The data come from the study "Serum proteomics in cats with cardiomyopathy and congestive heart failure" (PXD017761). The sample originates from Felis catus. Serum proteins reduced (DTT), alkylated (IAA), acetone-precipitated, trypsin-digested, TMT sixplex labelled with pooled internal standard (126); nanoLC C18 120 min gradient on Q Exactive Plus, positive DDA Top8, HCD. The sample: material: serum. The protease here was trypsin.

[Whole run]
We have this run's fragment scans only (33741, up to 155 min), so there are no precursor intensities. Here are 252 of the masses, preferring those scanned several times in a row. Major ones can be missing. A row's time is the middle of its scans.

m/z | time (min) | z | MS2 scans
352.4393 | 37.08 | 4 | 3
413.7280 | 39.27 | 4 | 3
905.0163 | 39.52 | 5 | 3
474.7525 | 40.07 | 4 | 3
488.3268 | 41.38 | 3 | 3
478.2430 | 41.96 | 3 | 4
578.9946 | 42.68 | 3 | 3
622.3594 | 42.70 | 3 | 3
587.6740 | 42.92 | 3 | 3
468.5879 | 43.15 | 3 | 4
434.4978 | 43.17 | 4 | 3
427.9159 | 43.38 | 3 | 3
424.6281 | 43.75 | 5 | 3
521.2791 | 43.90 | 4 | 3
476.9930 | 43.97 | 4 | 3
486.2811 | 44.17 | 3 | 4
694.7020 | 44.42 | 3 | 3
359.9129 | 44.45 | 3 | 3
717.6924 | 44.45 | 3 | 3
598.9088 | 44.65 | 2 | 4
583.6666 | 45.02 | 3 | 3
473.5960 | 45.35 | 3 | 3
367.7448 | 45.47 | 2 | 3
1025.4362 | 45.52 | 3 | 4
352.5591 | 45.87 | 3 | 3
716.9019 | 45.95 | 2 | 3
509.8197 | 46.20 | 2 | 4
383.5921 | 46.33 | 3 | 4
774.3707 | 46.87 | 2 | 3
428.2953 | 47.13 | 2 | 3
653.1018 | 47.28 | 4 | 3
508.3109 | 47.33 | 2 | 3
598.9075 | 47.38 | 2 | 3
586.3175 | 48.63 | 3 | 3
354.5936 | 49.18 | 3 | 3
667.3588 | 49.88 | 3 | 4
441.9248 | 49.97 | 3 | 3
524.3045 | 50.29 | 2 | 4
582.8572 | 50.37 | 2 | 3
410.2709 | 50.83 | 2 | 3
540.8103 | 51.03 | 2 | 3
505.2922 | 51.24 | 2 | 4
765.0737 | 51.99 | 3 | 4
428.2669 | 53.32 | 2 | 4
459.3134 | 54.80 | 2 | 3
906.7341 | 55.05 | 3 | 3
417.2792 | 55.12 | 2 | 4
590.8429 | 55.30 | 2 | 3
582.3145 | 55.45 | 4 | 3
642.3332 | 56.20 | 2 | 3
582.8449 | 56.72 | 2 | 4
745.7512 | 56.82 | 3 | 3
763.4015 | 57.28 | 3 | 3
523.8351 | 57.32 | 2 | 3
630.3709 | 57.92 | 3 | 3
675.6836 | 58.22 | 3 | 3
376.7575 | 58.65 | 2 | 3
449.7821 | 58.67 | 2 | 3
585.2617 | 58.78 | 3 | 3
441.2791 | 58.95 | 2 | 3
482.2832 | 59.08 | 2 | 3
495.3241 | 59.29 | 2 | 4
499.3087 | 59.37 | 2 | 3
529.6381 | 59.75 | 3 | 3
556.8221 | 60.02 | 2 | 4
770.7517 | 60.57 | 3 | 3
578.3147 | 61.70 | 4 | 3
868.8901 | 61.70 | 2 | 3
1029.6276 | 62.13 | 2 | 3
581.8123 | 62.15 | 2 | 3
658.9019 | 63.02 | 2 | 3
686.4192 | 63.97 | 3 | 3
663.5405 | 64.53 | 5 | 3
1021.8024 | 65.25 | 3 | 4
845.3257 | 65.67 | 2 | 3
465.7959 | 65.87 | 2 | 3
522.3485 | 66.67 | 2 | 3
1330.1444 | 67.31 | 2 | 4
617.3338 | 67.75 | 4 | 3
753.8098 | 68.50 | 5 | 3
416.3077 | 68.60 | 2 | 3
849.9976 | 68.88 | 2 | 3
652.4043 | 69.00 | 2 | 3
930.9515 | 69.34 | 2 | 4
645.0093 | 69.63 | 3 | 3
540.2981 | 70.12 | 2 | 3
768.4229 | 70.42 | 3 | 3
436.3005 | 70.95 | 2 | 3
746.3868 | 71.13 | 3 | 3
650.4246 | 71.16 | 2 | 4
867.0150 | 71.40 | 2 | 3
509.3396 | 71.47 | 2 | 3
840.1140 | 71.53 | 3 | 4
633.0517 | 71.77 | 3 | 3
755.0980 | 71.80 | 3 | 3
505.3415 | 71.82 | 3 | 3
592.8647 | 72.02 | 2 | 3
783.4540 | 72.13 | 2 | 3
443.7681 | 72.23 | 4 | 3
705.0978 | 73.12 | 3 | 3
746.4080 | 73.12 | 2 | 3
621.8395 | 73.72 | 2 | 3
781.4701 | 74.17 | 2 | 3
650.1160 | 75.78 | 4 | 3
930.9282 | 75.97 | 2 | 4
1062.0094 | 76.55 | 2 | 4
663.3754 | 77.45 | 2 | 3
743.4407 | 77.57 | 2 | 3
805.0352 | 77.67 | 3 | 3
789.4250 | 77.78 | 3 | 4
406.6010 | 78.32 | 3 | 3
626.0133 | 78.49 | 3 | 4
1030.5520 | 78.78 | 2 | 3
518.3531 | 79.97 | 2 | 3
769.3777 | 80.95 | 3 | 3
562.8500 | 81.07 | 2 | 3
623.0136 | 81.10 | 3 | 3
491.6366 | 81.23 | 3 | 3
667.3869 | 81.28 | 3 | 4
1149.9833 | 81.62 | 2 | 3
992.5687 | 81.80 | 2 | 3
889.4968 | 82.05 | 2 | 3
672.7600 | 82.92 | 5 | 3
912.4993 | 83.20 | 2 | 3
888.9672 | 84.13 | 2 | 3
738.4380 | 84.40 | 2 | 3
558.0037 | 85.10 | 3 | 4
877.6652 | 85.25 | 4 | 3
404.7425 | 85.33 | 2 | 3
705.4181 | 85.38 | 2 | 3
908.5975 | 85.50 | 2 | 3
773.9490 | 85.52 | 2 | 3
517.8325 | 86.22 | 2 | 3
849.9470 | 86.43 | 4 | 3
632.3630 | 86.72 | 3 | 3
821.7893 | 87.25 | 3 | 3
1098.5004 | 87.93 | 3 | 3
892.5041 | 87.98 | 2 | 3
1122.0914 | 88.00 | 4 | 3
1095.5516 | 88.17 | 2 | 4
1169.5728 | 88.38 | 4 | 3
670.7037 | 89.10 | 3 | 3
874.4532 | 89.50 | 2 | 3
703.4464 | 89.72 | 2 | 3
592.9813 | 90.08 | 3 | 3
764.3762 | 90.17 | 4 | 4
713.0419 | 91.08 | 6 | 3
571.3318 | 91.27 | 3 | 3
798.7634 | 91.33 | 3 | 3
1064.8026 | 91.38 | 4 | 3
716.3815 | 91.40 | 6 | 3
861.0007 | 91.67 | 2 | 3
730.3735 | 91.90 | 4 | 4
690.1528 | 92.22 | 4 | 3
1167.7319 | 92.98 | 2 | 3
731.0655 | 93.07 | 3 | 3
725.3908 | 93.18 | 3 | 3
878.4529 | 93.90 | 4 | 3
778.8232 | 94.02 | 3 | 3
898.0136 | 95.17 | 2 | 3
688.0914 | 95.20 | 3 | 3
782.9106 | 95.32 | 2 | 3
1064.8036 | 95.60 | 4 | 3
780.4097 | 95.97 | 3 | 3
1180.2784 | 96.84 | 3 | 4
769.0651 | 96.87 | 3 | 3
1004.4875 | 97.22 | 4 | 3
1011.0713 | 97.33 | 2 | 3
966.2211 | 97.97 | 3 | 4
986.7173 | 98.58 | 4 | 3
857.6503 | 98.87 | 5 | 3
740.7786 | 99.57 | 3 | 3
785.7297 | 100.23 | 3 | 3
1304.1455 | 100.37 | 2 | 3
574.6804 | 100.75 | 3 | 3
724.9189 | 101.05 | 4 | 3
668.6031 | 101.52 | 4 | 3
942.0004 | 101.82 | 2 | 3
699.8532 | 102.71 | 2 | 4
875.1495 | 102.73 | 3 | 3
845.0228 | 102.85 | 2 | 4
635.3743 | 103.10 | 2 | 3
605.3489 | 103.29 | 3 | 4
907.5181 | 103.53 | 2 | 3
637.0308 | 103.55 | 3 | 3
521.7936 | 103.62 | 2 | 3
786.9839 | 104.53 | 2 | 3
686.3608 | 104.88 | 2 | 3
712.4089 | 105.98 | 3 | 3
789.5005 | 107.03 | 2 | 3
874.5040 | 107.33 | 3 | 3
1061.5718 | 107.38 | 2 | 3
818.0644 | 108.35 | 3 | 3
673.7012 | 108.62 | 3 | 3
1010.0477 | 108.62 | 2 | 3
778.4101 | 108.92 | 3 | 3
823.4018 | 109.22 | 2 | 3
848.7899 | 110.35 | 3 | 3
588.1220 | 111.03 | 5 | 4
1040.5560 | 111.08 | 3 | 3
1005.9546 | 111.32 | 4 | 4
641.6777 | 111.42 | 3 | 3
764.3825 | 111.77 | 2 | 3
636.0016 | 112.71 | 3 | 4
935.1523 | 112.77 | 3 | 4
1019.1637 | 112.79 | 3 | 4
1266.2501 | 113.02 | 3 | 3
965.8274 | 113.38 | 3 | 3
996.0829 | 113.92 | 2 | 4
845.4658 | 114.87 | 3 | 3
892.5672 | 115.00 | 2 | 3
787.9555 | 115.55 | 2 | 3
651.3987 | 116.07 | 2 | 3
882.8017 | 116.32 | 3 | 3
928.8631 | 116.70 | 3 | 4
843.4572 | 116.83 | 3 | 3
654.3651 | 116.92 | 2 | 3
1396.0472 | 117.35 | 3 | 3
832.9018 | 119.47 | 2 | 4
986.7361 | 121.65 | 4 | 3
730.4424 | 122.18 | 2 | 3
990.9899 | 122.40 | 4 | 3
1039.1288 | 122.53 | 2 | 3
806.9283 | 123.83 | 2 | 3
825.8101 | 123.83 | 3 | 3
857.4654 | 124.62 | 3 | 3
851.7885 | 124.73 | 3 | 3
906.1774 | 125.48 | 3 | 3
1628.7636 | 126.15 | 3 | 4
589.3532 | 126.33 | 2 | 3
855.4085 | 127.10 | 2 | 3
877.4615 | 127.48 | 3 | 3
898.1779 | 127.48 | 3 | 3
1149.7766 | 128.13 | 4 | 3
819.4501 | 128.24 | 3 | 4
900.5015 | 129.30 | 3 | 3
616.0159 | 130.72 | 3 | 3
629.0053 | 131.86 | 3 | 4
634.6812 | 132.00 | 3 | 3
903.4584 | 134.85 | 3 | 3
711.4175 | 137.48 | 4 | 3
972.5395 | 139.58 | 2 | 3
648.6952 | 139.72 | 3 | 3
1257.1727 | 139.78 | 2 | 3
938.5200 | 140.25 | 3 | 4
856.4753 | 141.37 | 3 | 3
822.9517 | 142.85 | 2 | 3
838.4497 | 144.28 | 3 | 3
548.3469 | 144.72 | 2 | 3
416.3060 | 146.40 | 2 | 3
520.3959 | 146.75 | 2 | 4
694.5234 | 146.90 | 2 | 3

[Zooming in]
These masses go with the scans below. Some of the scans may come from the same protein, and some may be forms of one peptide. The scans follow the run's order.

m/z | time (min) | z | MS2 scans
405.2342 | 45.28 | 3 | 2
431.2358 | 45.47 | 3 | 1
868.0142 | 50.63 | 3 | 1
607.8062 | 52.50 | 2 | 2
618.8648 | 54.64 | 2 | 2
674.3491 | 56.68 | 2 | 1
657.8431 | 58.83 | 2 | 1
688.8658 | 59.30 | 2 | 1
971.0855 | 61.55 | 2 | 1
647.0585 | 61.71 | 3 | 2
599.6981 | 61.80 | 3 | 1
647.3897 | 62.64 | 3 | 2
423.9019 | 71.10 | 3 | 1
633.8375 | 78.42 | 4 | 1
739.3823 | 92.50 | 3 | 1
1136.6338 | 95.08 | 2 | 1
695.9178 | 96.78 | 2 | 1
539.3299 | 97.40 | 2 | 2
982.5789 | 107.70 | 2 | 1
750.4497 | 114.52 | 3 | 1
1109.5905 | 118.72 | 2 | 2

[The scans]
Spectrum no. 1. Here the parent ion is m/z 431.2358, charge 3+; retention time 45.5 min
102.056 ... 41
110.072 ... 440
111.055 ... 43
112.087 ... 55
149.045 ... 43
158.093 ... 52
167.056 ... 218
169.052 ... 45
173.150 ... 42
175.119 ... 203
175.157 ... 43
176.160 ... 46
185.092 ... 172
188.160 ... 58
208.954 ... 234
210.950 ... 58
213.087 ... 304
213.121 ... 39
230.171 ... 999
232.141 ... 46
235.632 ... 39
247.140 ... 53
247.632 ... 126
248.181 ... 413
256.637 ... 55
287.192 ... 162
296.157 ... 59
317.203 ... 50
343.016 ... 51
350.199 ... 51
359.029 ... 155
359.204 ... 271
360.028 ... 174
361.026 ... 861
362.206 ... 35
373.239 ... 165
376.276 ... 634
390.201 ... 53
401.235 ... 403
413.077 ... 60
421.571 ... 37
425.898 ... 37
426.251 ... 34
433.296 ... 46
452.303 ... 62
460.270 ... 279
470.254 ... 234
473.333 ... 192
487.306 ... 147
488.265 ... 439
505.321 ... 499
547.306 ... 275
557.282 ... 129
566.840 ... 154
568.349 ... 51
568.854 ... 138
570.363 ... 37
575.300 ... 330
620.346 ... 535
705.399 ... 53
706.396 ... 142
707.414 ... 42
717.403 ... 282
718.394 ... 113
Best candidate: [TMT6plex]-GNSSPDEK[TMT6plex]
Match confidence: 0.99
Other contenders: none found
Source protein: Complement component C6 (C6, A0ABI7YTL9)
Annotated peaks: Imm-E 102.056, SP internal 185.092, PD internal 213.087, cleaved tag 230.171, b1 287.192, y4-H2O 2+ 350.199, y4 2+ 359.204, a2 373.239, y1 376.276, b2 401.235, a3 460.270, b3-H2O 470.254, y2-H2O 487.306, b3 488.265, y2 505.321, a4 547.306, b4 575.300, y3 620.346, y4 717.403

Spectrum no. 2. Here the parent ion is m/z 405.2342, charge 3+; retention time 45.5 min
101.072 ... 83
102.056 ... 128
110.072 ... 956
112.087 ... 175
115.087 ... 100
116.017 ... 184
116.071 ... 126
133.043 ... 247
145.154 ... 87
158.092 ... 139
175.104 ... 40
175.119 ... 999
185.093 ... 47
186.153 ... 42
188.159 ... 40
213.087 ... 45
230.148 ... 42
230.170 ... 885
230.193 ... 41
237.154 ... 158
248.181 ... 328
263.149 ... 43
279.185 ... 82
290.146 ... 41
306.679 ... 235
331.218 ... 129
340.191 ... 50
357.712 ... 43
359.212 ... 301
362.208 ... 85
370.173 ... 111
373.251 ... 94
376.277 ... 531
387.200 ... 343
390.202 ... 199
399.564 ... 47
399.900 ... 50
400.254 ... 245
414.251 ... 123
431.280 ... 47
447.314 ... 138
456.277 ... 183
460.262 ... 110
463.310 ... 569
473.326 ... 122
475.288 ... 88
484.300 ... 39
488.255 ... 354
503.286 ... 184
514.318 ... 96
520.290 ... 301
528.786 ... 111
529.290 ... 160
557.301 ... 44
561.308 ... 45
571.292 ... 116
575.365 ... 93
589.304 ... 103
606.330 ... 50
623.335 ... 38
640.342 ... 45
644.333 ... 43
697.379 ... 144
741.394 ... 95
Best candidate: [TMT6plex]-SRPSGIPDR
Match confidence: 0.99
Other contenders: none found
Source protein: Ig lambda variable (A0A291NHA0)
Annotated peaks: Imm-R-NH3 112.087, y1-NH3 158.092, y1 175.119, cleaved tag 230.170, b2 2+ 237.154, y2 290.146, b5 2+ 357.712, y3-NH3 370.173, y3 387.200, prec-NH3 3+ 399.564, prec-NH3 3+ isotope 399.900, b6 2+ 414.251, b2-NH3 456.277, b8 2+ 520.290, y5 557.301, y6 644.333, b5-NH3 697.379, y7 741.394

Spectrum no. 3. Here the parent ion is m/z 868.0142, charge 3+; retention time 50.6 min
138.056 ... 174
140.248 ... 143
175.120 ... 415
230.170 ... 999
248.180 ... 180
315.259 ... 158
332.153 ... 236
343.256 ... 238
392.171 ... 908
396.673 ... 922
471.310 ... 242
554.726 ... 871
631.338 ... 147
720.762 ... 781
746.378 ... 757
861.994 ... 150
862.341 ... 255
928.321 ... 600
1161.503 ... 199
Best candidate: [TMT6plex]-LQC[Carbamidomethyl]N[Deamidated]GENDC[Carbamidomethyl]GDNSDERDC[Carbamidomethyl]GR isolated at M+1
Match confidence: 0.90
Other contenders: none found
Source protein: Complement component C6 (C6, A0ABI7YTL9)
Annotated peaks: y1 175.120, cleaved tag 230.170, a1 315.259, y5 2+ 332.153, b1 343.256, y3 392.171, y6 2+ 396.673, b2 471.310, y9 2+ 554.726, b3 631.338, y12 2+ 720.762, b4 746.378, prec-NH3 3+ 861.994, y16 2+ 928.321, b8 1161.503

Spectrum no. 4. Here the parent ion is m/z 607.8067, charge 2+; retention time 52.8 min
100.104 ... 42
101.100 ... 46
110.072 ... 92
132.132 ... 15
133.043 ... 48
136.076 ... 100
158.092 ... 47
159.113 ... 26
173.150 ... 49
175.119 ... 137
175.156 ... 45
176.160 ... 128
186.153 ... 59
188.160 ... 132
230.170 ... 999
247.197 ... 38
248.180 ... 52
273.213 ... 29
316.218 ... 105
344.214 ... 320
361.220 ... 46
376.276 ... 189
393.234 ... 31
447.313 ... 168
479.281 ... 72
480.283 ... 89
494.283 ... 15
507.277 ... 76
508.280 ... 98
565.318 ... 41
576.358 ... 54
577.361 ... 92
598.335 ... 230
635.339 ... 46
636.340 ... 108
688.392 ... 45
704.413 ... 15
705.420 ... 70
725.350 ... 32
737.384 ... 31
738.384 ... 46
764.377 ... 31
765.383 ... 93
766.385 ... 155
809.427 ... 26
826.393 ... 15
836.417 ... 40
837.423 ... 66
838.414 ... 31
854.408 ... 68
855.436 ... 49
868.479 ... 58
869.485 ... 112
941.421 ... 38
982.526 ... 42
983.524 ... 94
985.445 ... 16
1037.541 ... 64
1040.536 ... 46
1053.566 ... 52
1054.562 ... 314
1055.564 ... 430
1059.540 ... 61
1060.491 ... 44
Best candidate: [TMT6plex]-YTAC[Carbamidomethyl]ESVR
Match confidence: 0.90
Other contenders: none found
Source protein: Prothrombin (F2, A0ABI7XSQ2)
Annotated peaks: Imm-C(cam) 133.043, Imm-Y 136.076, y1-NH3 158.092, y1 175.119, cleaved tag 230.170, y3 361.220, b1 393.234, b2 494.283, b3 565.318, b4 725.350, b6 941.421

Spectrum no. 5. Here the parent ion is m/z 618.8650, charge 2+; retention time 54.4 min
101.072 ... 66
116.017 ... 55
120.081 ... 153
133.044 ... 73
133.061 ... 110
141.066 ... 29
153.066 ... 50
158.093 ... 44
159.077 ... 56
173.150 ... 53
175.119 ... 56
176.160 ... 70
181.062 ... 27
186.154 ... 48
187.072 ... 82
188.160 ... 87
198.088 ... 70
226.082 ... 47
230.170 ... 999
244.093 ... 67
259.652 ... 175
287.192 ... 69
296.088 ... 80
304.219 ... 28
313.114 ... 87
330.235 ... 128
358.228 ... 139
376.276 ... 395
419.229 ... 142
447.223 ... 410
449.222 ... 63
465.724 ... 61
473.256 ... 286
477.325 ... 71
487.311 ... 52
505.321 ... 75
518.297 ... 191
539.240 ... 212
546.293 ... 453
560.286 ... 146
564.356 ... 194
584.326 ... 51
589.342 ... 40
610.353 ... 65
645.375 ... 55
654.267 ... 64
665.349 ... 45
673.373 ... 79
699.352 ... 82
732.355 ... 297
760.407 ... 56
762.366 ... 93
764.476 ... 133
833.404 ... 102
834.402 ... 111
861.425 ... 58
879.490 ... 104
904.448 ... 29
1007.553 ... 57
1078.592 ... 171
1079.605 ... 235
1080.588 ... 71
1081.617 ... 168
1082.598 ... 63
Best candidate: no confident match

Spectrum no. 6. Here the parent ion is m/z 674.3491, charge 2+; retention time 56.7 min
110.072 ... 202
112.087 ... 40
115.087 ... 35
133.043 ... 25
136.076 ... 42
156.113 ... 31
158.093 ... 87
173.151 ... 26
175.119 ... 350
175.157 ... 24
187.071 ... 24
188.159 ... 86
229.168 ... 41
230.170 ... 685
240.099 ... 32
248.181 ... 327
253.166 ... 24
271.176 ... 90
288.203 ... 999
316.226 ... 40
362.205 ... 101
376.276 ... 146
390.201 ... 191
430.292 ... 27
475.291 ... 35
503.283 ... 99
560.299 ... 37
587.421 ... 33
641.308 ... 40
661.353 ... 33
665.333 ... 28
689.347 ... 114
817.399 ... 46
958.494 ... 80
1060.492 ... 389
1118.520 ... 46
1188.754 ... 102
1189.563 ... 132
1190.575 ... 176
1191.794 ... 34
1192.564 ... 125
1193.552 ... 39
Best candidate: [TMT6plex]-C[Carbamidomethyl]IGEQQDIR
Match confidence: 0.99
Other contenders: none found
Source protein: Complement factor properdin (CFP, A0ABI7W0Q3)
Annotated peaks: Imm-R-NH3 112.087, Imm-C(cam) 133.043, y1-NH3 158.093, y1 175.119, GE internal 187.071, cleaved tag 230.170, y2-NH3 271.176, y2 288.203, a1 362.205, b1 390.201, a2 475.291, b2 503.283, b3 560.299, a4 661.353, b4 689.347, b5 817.399, y8 958.494, b7 1060.492

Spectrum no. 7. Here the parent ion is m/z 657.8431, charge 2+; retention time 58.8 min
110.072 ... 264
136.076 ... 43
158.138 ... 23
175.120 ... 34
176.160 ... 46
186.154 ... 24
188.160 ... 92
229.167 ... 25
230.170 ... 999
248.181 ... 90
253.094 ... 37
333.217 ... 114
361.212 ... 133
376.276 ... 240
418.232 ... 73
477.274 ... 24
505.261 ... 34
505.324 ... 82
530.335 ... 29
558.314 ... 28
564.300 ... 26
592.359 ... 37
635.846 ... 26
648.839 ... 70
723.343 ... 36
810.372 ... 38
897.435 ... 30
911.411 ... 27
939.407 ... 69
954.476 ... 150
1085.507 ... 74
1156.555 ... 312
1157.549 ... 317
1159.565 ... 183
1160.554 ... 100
Best candidate: [TMT6plex]-MGSSMSEK[TMT6plex]
Match confidence: 0.99
Other contenders: none found
Source protein: Complement component C6 (C6, A0ABI7YTL9)
Annotated peaks: cleaved tag 230.170, a1 333.217, b1 361.212, y1 376.276, b2 418.232, a3 477.274, b3 505.261, y2 505.324, y3 592.359, prec-H2O 2+ 648.839, b5 723.343, b6 810.372, b7 939.407, y7 954.476

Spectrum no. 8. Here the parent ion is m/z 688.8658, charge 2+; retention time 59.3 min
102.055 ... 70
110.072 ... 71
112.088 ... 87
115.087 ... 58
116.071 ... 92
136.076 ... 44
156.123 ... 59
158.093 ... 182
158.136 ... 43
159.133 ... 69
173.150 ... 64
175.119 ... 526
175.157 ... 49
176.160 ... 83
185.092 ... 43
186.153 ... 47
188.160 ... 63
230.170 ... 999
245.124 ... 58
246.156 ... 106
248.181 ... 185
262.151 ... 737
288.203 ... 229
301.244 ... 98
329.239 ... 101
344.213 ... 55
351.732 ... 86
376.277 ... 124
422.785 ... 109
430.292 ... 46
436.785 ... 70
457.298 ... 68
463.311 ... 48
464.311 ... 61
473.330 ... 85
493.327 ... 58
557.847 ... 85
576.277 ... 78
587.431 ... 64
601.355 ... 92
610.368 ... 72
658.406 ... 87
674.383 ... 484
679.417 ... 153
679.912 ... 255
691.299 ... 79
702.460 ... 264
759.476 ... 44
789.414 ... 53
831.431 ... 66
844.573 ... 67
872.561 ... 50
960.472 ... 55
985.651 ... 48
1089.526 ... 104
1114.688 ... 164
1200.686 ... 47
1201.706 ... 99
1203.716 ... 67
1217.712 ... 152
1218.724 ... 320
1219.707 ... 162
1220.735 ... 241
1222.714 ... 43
Best candidate: [TMT6plex]-NSGLTEEEIR
Match confidence: 0.99
Other contenders: none found
Source protein: Complement component C6 (C6, A0ABI7YTL9)
Annotated peaks: Imm-E 102.055, Imm-R-NH3 112.088, y1-NH3 158.093, y1 175.119, cleaved tag 230.170, y2 288.203, b1 344.213, b4 601.355, b8 1089.526

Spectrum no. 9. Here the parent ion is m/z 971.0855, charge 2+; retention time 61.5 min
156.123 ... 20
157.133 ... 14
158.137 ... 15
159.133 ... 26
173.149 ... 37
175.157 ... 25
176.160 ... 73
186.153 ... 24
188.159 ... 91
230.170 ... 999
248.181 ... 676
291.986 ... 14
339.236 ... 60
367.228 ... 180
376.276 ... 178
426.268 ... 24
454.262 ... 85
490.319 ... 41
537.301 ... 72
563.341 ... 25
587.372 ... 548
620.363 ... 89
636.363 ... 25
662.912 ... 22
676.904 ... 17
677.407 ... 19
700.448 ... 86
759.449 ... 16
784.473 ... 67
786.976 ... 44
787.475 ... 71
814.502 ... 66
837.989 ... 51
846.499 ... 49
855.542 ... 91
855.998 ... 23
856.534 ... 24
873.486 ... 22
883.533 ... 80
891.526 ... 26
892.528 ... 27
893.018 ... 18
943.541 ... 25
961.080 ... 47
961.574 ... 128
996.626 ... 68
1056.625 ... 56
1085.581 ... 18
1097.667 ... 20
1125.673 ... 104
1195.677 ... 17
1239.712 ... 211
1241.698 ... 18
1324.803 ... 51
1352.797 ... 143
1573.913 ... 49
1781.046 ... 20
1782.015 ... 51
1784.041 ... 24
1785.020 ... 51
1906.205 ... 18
Best candidate: [TMT6plex]-TVLRDEIIAWHK[TMT6plex] isolated at M+2
Match confidence: 0.50
Other contenders: none found
Source protein: Transformation/transcription domain associated protein (TRRAP, A0ABI7WBC1), if the peptide is right
Annotated peaks: cleaved tag 230.170, y1 376.276, y7 2+ 563.341, b5 814.502, y5 883.533, b6 943.541, prec-H2O 2+ 961.080, prec-NH3 2+ 961.574, y6 996.626, b7 1056.625, y7 1125.673

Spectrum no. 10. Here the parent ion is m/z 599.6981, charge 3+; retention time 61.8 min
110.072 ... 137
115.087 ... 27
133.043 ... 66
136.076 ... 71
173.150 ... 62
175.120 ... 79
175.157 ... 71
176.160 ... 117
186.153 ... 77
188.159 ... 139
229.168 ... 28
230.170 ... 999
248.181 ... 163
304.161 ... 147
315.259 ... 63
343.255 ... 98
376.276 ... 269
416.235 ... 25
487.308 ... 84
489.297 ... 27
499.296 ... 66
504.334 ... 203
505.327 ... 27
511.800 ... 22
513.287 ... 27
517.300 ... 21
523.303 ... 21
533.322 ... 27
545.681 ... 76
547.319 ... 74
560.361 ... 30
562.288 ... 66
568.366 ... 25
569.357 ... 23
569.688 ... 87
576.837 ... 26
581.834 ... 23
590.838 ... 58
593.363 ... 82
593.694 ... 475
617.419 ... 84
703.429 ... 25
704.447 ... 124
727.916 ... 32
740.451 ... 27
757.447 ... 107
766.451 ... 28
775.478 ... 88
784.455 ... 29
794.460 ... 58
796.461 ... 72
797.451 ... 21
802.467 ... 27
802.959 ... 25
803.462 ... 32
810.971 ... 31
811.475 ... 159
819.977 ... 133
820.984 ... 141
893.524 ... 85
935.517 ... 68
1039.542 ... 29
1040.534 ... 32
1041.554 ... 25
Best candidate: [TMT6plex]-LISVFM[Oxidation]R[Deamidated]SLQK[TMT6plex]
Match confidence: 0.30
Other contenders: none found
Source protein: Transformation/transcription domain associated protein (TRRAP, A0ABI7WBC1), if the peptide is right
Annotated peaks: cleaved tag 230.170, a1 315.259, b1 343.255, y1 376.276, y2-NH3 487.308, y2 504.334, b7 2+ 547.319, b8-H2O 2+ 581.834, b8 2+ 590.838, prec-H2O 3+ 593.694, y3 617.419, y4 704.447, y10 2+ 727.916

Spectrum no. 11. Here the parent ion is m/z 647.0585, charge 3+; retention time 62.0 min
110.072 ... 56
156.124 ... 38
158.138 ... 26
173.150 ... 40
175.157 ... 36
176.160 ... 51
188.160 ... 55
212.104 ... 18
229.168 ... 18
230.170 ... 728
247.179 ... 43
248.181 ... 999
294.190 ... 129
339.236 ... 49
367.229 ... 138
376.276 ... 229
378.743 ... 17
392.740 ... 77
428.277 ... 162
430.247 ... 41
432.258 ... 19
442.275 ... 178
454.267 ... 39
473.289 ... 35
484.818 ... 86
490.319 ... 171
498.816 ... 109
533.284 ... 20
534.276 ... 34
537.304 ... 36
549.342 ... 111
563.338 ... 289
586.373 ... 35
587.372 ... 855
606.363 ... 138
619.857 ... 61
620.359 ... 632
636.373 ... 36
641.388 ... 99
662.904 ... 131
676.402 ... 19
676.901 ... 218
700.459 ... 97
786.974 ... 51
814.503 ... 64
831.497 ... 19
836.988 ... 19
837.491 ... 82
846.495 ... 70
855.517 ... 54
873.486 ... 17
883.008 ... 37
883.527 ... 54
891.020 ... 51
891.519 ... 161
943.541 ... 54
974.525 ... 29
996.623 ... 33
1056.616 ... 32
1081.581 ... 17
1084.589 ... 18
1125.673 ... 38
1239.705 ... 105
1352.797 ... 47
Best candidate: [TMT6plex]-TVLRDEIIAWHK[TMT6plex]
Match confidence: 0.80
Other contenders: none found
Source protein: Transformation/transcription domain associated protein (TRRAP, A0ABI7WBC1), if the peptide is right
Annotated peaks: Imm-H 110.072, cleaved tag 230.170, y1 376.276, y5 2+ 442.275, y6 2+ 498.816, y7 2+ 563.338, prec-NH3 3+ 641.388, b5 814.503, y5 883.527, b6 943.541, y6 996.623, b7 1056.616, y7 1125.673

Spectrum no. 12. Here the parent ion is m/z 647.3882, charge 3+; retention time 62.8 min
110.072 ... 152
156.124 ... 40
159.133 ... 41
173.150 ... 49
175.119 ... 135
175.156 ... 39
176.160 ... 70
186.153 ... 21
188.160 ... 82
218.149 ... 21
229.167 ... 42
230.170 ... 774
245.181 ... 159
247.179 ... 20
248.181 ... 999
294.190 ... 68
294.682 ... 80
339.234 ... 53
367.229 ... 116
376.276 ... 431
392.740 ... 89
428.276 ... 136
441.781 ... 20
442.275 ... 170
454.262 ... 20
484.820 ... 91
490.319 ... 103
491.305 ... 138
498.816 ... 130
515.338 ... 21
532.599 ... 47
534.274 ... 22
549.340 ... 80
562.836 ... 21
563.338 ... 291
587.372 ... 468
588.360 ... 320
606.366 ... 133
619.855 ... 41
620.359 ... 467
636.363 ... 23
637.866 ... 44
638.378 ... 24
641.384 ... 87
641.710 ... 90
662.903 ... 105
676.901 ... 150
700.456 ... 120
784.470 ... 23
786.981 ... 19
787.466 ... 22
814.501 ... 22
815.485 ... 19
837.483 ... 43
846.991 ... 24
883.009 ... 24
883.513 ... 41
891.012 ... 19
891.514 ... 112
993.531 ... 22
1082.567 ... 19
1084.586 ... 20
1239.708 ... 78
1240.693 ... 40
Best candidate: no reliable match

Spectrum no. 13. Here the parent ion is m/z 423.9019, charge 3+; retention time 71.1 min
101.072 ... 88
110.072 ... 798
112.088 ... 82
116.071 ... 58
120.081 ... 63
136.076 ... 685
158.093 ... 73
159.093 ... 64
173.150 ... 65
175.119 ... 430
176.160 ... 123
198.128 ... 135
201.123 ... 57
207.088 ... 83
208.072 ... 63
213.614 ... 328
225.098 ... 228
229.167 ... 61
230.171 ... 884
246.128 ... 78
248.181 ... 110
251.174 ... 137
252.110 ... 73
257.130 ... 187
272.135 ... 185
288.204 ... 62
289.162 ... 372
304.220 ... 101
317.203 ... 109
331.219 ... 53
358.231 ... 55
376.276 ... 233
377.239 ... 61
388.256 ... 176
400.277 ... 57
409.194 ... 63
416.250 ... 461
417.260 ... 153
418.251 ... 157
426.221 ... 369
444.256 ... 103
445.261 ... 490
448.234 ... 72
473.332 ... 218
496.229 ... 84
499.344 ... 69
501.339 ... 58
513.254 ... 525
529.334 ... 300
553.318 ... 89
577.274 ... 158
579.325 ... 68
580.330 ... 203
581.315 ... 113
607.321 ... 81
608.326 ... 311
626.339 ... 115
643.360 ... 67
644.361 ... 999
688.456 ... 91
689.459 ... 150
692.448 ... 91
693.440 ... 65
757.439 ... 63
Best candidate: [TMT6plex]-WLDLSHNR
Match confidence: 0.99
Other contenders: none found
Source protein: Insulin like growth factor binding protein acid labile subunit (IGFALS, A0ABI7WBJ0)
Annotated peaks: Imm-H 110.072, Imm-R-NH3 112.088, y1-NH3 158.093, Imm-W 159.093, y1 175.119, LS internal 201.123, SH-H2O internal 207.088, y3 2+ 213.614, SH internal 225.098, cleaved tag 230.171, HN internal 252.110, y4 2+ 257.130, y2-NH3 272.135, y2 289.162, a1 388.256, y3-NH3 409.194, b1 416.250, y3 426.221, y4-NH3 496.229, a2 501.339, y4 513.254, b2 529.334, y5-H2O 608.326, y5 626.339, b3 644.361, b4 757.439

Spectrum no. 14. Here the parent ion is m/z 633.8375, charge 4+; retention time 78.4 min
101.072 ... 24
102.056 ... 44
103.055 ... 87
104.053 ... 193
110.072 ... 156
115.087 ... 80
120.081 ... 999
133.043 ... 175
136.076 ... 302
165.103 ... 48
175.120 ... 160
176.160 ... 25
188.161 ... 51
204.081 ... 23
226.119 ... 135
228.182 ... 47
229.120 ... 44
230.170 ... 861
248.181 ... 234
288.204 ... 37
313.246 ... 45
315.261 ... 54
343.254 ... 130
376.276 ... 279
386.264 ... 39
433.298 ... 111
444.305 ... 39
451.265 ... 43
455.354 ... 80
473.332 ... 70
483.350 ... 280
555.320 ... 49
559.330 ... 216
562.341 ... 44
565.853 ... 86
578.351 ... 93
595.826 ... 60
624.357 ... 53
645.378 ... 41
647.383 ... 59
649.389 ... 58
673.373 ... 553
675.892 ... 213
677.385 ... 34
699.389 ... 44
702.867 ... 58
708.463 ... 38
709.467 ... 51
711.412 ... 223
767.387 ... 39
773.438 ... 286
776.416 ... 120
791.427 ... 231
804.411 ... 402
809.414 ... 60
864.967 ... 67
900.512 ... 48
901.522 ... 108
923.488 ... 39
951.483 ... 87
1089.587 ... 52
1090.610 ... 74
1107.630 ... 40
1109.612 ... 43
Best candidate: [TMT6plex]-ITDNMFC[Carbamidomethyl]AGYK[TMT6plex]PNEGK[TMT6plex]
Match confidence: 0.99
Other contenders: none found
Source protein: Prothrombin (F2, A0ABI7XSQ2)
Annotated peaks: Imm-E 102.056, Imm-M 104.053, Imm-F 120.081, Imm-C(cam) 133.043, Imm-Y 136.076, cleaved tag 230.170, a1 315.261, b1 343.254, y1 376.276, y2 433.298, b2 444.305, b3 559.330, y3 562.341, y6 2+ 565.853, GYK[TMT6plex] internal 578.351, a4 645.378, y7 2+ 647.383, AGYK[TMT6plex] internal 649.389, b4 673.373, y8 2+ 675.892, y9 2+ 711.412, y5 773.438, a5 776.416, y10 2+ 791.427, b5 804.411, y11 2+ 864.967, a6 923.488, b6 951.483

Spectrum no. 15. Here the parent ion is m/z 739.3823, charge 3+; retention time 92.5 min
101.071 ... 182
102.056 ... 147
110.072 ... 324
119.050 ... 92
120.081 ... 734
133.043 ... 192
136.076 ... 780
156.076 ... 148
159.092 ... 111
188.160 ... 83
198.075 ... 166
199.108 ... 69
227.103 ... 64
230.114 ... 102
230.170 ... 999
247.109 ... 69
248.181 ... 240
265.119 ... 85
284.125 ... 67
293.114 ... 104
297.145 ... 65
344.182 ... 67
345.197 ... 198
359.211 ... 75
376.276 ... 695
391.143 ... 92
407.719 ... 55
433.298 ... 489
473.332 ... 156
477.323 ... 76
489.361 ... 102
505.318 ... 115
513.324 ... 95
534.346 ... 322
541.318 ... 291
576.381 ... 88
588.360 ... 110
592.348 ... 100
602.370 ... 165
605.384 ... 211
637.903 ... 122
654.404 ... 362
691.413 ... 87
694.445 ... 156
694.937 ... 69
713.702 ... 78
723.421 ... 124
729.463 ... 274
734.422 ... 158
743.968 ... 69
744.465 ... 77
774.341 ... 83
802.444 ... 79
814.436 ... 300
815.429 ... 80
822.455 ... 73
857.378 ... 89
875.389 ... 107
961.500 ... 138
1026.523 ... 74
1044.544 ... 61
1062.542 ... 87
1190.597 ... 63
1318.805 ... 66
Best candidate: [TMT6plex]-DPVLC[Carbamidomethyl]FTQYEEATGK[TMT6plex]
Match confidence: 0.99
Other contenders: none found
Source protein: Complement factor properdin (CFP, A0ABI7W0Q3)
Annotated peaks: Imm-Q 101.071, Imm-E 102.056, Imm-F 120.081, Imm-C(cam) 133.043, Imm-Y 136.076, TQ internal 230.114, cleaved tag 230.170, YE-CO internal 265.119, YE internal 293.114, b1 345.197, y1 376.276, y2 433.298, a3 513.324, y3 534.346, b3 541.318, y4-NH3 588.360, y4 605.384, b4 654.404, y5 734.422, b5 814.436, b6 961.500, y7 1026.523, b7-H2O 1044.544, b7 1062.542, b8 1190.597

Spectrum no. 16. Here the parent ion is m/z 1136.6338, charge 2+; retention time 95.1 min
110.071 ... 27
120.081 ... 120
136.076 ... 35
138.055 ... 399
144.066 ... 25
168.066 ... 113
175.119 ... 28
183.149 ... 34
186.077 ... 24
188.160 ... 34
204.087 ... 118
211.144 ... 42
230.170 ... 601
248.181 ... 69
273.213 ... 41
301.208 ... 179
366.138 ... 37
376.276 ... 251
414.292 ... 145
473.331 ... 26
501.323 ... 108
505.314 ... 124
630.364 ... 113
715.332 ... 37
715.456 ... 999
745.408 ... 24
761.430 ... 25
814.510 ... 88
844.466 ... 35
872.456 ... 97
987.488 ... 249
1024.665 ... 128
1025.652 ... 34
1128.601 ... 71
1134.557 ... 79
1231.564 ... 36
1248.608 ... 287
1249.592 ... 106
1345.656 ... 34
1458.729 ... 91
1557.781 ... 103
Best candidate: [TMT6plex]-ALSENQDFNPLVPLEK[TMT6plex]
Match confidence: 0.99
Other contenders: none found
Source protein: Prothrombin (F2, A0ABI7XSQ2)
Annotated peaks: Imm-F 120.081, PL-CO internal 183.149, PL internal 211.144, cleaved tag 230.170, a1 273.213, b1 301.208, y1 376.276, b2 414.292, a3 473.331, b3 501.323, y2 505.314, b4 630.364, y4 715.456, y5 814.510, a6 844.466, b6 872.456, b7 987.488, y7 1024.665, b8 1134.557, b9-NH3 1231.564, b9 1248.608, b10 1345.656, b11 1458.729, b12 1557.781

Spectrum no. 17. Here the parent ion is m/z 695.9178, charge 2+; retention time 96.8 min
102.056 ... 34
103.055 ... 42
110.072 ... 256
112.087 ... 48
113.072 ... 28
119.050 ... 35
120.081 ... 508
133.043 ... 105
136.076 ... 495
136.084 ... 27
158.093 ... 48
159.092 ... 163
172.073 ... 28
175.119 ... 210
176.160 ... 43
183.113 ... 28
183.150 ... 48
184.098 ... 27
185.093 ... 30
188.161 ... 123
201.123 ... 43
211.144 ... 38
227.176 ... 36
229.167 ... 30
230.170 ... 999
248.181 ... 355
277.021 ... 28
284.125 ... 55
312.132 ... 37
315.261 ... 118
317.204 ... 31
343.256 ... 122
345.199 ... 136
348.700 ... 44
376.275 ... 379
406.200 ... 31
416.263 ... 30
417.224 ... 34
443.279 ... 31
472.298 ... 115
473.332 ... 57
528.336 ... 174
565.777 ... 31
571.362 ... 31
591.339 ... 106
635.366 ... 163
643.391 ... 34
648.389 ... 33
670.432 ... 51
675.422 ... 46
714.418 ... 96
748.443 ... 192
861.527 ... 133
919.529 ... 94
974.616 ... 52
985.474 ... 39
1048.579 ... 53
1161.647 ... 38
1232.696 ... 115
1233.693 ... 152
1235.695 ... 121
Best candidate: [TMT6plex]-LEYLLLAGNR
Match confidence: 0.99
Other contenders: none found
Source protein: Insulin like growth factor binding protein acid labile subunit (IGFALS, A0ABI7WBJ0)
Annotated peaks: Imm-E 102.056, Imm-R-NH3 112.087, Imm-Y 136.076, y1-NH3 158.093, y1 175.119, cleaved tag 230.170, a1 315.261, b1 343.256, EYL internal 406.200, y4 417.224, b2 472.298, b3 635.366, y6 643.391, b4 748.443, b5 861.527, y8 919.529, b6 974.616, y9 1048.579

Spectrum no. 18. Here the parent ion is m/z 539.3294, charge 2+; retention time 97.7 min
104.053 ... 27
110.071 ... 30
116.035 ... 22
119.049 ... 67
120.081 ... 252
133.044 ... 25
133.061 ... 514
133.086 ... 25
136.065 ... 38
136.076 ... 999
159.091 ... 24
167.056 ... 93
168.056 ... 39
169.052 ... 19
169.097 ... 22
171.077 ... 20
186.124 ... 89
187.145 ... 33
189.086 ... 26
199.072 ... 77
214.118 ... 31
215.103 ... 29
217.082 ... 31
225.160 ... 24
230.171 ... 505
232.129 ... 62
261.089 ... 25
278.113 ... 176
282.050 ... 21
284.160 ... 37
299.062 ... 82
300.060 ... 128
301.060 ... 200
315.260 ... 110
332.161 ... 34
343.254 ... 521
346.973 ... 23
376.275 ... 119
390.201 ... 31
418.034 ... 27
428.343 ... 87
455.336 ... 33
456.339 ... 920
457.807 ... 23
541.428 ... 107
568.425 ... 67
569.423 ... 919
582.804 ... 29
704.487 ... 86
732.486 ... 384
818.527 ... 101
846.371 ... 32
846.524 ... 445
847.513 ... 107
Best candidate: [TMT6plex]-LLIYNVN
Match confidence: 0.98
Other contenders: none found
Source protein: Ig lambda variable (A0A291NHA0)
Annotated peaks: y1-NH3 116.035, y1 133.061, Imm-Y 136.076, y2-H2O 214.118, y2-NH3 215.103, cleaved tag 230.171, y2 232.129, YN internal 278.113, a1 315.260, b1 343.254, a2 428.343, b2 456.339, a3 541.428, b3 569.423, a4 704.487, b4 732.486, b5 846.524

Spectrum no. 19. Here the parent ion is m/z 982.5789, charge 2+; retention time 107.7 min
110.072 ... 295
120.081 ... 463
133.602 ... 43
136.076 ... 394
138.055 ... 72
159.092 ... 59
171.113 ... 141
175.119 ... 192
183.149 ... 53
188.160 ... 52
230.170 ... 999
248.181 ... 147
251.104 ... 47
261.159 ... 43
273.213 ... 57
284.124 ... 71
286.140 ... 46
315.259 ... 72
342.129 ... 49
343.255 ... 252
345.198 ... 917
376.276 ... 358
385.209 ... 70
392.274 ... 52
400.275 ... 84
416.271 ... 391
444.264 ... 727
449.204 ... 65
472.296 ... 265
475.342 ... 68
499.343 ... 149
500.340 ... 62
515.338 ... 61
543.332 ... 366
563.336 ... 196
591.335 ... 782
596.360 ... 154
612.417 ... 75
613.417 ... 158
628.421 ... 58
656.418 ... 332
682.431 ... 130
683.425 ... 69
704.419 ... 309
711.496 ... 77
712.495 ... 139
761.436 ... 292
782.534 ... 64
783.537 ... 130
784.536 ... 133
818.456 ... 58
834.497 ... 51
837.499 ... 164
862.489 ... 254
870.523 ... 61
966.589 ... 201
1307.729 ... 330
Best candidate: [TMT6plex]-LEALPEDVLAPLGQLR isolated at M+1
Match confidence: 0.70
Other contenders: none found
Source protein: Insulin like growth factor binding protein acid labile subunit (IGFALS, A0ABI7WBJ0), if the peptide is right
Annotated peaks: y1 175.119, cleaved tag 230.170, a1 315.259, b1 343.255, b2 472.296, a3 515.338, b3 543.332, a4 628.421, b4 656.418, y6 683.425, y12 1307.729

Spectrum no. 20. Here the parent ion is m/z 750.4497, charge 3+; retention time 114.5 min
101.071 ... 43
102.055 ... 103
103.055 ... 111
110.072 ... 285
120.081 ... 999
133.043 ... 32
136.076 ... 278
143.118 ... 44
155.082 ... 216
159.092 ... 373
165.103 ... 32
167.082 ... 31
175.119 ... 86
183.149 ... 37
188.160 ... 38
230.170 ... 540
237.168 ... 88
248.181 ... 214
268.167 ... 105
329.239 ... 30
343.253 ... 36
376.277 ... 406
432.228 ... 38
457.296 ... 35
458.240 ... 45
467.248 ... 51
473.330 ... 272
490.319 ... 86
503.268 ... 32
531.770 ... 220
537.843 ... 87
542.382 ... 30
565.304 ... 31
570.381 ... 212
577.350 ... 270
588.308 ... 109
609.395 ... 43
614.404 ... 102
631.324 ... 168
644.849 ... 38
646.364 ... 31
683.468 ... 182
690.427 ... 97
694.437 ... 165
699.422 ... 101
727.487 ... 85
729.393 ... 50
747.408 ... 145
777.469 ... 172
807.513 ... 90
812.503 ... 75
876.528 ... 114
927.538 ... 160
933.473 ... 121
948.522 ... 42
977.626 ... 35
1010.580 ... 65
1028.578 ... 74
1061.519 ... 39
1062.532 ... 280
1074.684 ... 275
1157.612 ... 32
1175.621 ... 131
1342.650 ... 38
Best candidate: [TMT6plex]-LGGLLEDTFPGLLGLHVLR
Match confidence: 0.98
Other contenders: none found
Source protein: Insulin like growth factor binding protein acid labile subunit (IGFALS, A0ABI7WBJ0)
Annotated peaks: Imm-E 102.055, Imm-H 110.072, Imm-F 120.081, y1 175.119, cleaved tag 230.170, PGL internal 268.167, b1 343.253, b3 457.296, y10 2+ 537.843, b4 570.381, b5 683.468, y6 694.437, y7 807.513, b6 812.503, b7 927.538, y9 977.626, b8-H2O 1010.580, b8 1028.578, y10 1074.684

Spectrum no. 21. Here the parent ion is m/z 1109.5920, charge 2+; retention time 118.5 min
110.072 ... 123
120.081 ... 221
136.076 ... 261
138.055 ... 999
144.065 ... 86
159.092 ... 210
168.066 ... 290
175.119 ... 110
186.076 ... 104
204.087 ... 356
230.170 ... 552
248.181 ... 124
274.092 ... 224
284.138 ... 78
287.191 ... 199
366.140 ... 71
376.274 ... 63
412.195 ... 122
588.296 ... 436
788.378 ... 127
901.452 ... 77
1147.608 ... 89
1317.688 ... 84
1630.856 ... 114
Best candidate: [TMT6plex]-GWDAEIGIAPWQVMLFR
Match confidence: 0.90
Other contenders: none found
Source protein: Prothrombin (F2, A0ABI7XSQ2)
Annotated peaks: Imm-F 120.081, Imm-W 159.092, y1 175.119, cleaved tag 230.170, b1 287.191, PWQ internal 412.195, b3 588.296, b5 788.378, b6 901.452, y9 1147.608, y14 1630.856

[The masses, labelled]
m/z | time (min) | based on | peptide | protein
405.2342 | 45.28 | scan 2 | [TMT6plex]-SRPSGIPDR | Ig lambda variable (A0A291NHA0)
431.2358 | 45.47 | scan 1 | [TMT6plex]-GNSSPDEK[TMT6plex] | Complement component C6 (A0ABI7YTL9)
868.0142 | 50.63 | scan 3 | [TMT6plex]-LQC[Carbamidomethyl]N[Deamidated]GENDC[Carbamidomethyl]GDNSDERDC[Carbamidomethyl]GR isolated at M+1 | Complement component C6 (A0ABI7YTL9)
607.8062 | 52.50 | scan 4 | [TMT6plex]-YTAC[Carbamidomethyl]ESVR | Prothrombin (A0ABI7XSQ2)
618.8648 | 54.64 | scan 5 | unknown | -
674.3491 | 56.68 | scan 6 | [TMT6plex]-C[Carbamidomethyl]IGEQQDIR | CFP
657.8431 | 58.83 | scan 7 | [TMT6plex]-MGSSMSEK[TMT6plex] | Complement component C6 (A0ABI7YTL9)
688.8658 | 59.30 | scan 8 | [TMT6plex]-NSGLTEEEIR | Complement component C6 (A0ABI7YTL9)
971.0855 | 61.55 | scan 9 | [TMT6plex]-TVLRDEIIAWHK[TMT6plex] isolated at M+2 (only a guess) | TRRAP, if the peptide is right
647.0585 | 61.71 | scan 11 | [TMT6plex]-TVLRDEIIAWHK[TMT6plex] (uncertain) | TRRAP, if the peptide is right
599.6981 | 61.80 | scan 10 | [TMT6plex]-LISVFM[Oxidation]R[Deamidated]SLQK[TMT6plex] (only a guess) | TRRAP, if the peptide is right
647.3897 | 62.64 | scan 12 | unknown | -
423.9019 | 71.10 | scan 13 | [TMT6plex]-WLDLSHNR | IGFALS
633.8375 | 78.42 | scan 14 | [TMT6plex]-ITDNMFC[Carbamidomethyl]AGYK[TMT6plex]PNEGK[TMT6plex] | Prothrombin (A0ABI7XSQ2)
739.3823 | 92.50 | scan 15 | [TMT6plex]-DPVLC[Carbamidomethyl]FTQYEEATGK[TMT6plex] | CFP
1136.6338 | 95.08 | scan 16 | [TMT6plex]-ALSENQDFNPLVPLEK[TMT6plex] | Prothrombin (A0ABI7XSQ2)
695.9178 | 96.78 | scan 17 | [TMT6plex]-LEYLLLAGNR | IGFALS
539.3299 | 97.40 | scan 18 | [TMT6plex]-LLIYNVN | Ig lambda variable (A0A291NHA0)
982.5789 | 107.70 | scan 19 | [TMT6plex]-LEALPEDVLAPLGQLR isolated at M+1 (uncertain) | IGFALS, if the peptide is right
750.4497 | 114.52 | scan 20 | [TMT6plex]-LGGLLEDTFPGLLGLHVLR | IGFALS
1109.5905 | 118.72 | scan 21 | [TMT6plex]-GWDAEIGIAPWQVMLFR | Prothrombin (A0ABI7XSQ2)

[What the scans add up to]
- Scans 1, 3, 7 and 8: 4 peptides of Complement component C6 (C6, A0ABI7YTL9). These scans cover residues 156-175, 387-396, 459-466 and 898-905 of its 932 residues.
- Scans 2 and 18: 2 peptides of Ig lambda variable (A0A291NHA0). These scans cover residues 67-82 of its 191 residues.
- Scans 4, 14, 16 and 21: 4 peptides of Prothrombin (F2, A0ABI7XSQ2). These scans cover residues 88-95, 245-260, 367-383 and 544-559 of its 622 residues.
- Scans 6 and 15: 2 peptides of Complement factor properdin (CFP, A0ABI7W0Q3). These scans cover residues 29-43 and 361-369 of its 470 residues.
- Scans 13, 17 and 20: 3 peptides of Insulin like growth factor binding protein acid labile subunit (IGFALS, A0ABI7WBJ0). These scans cover residues 437-463 and 627-636 of its 772 residues. Scan 19 may belong here too.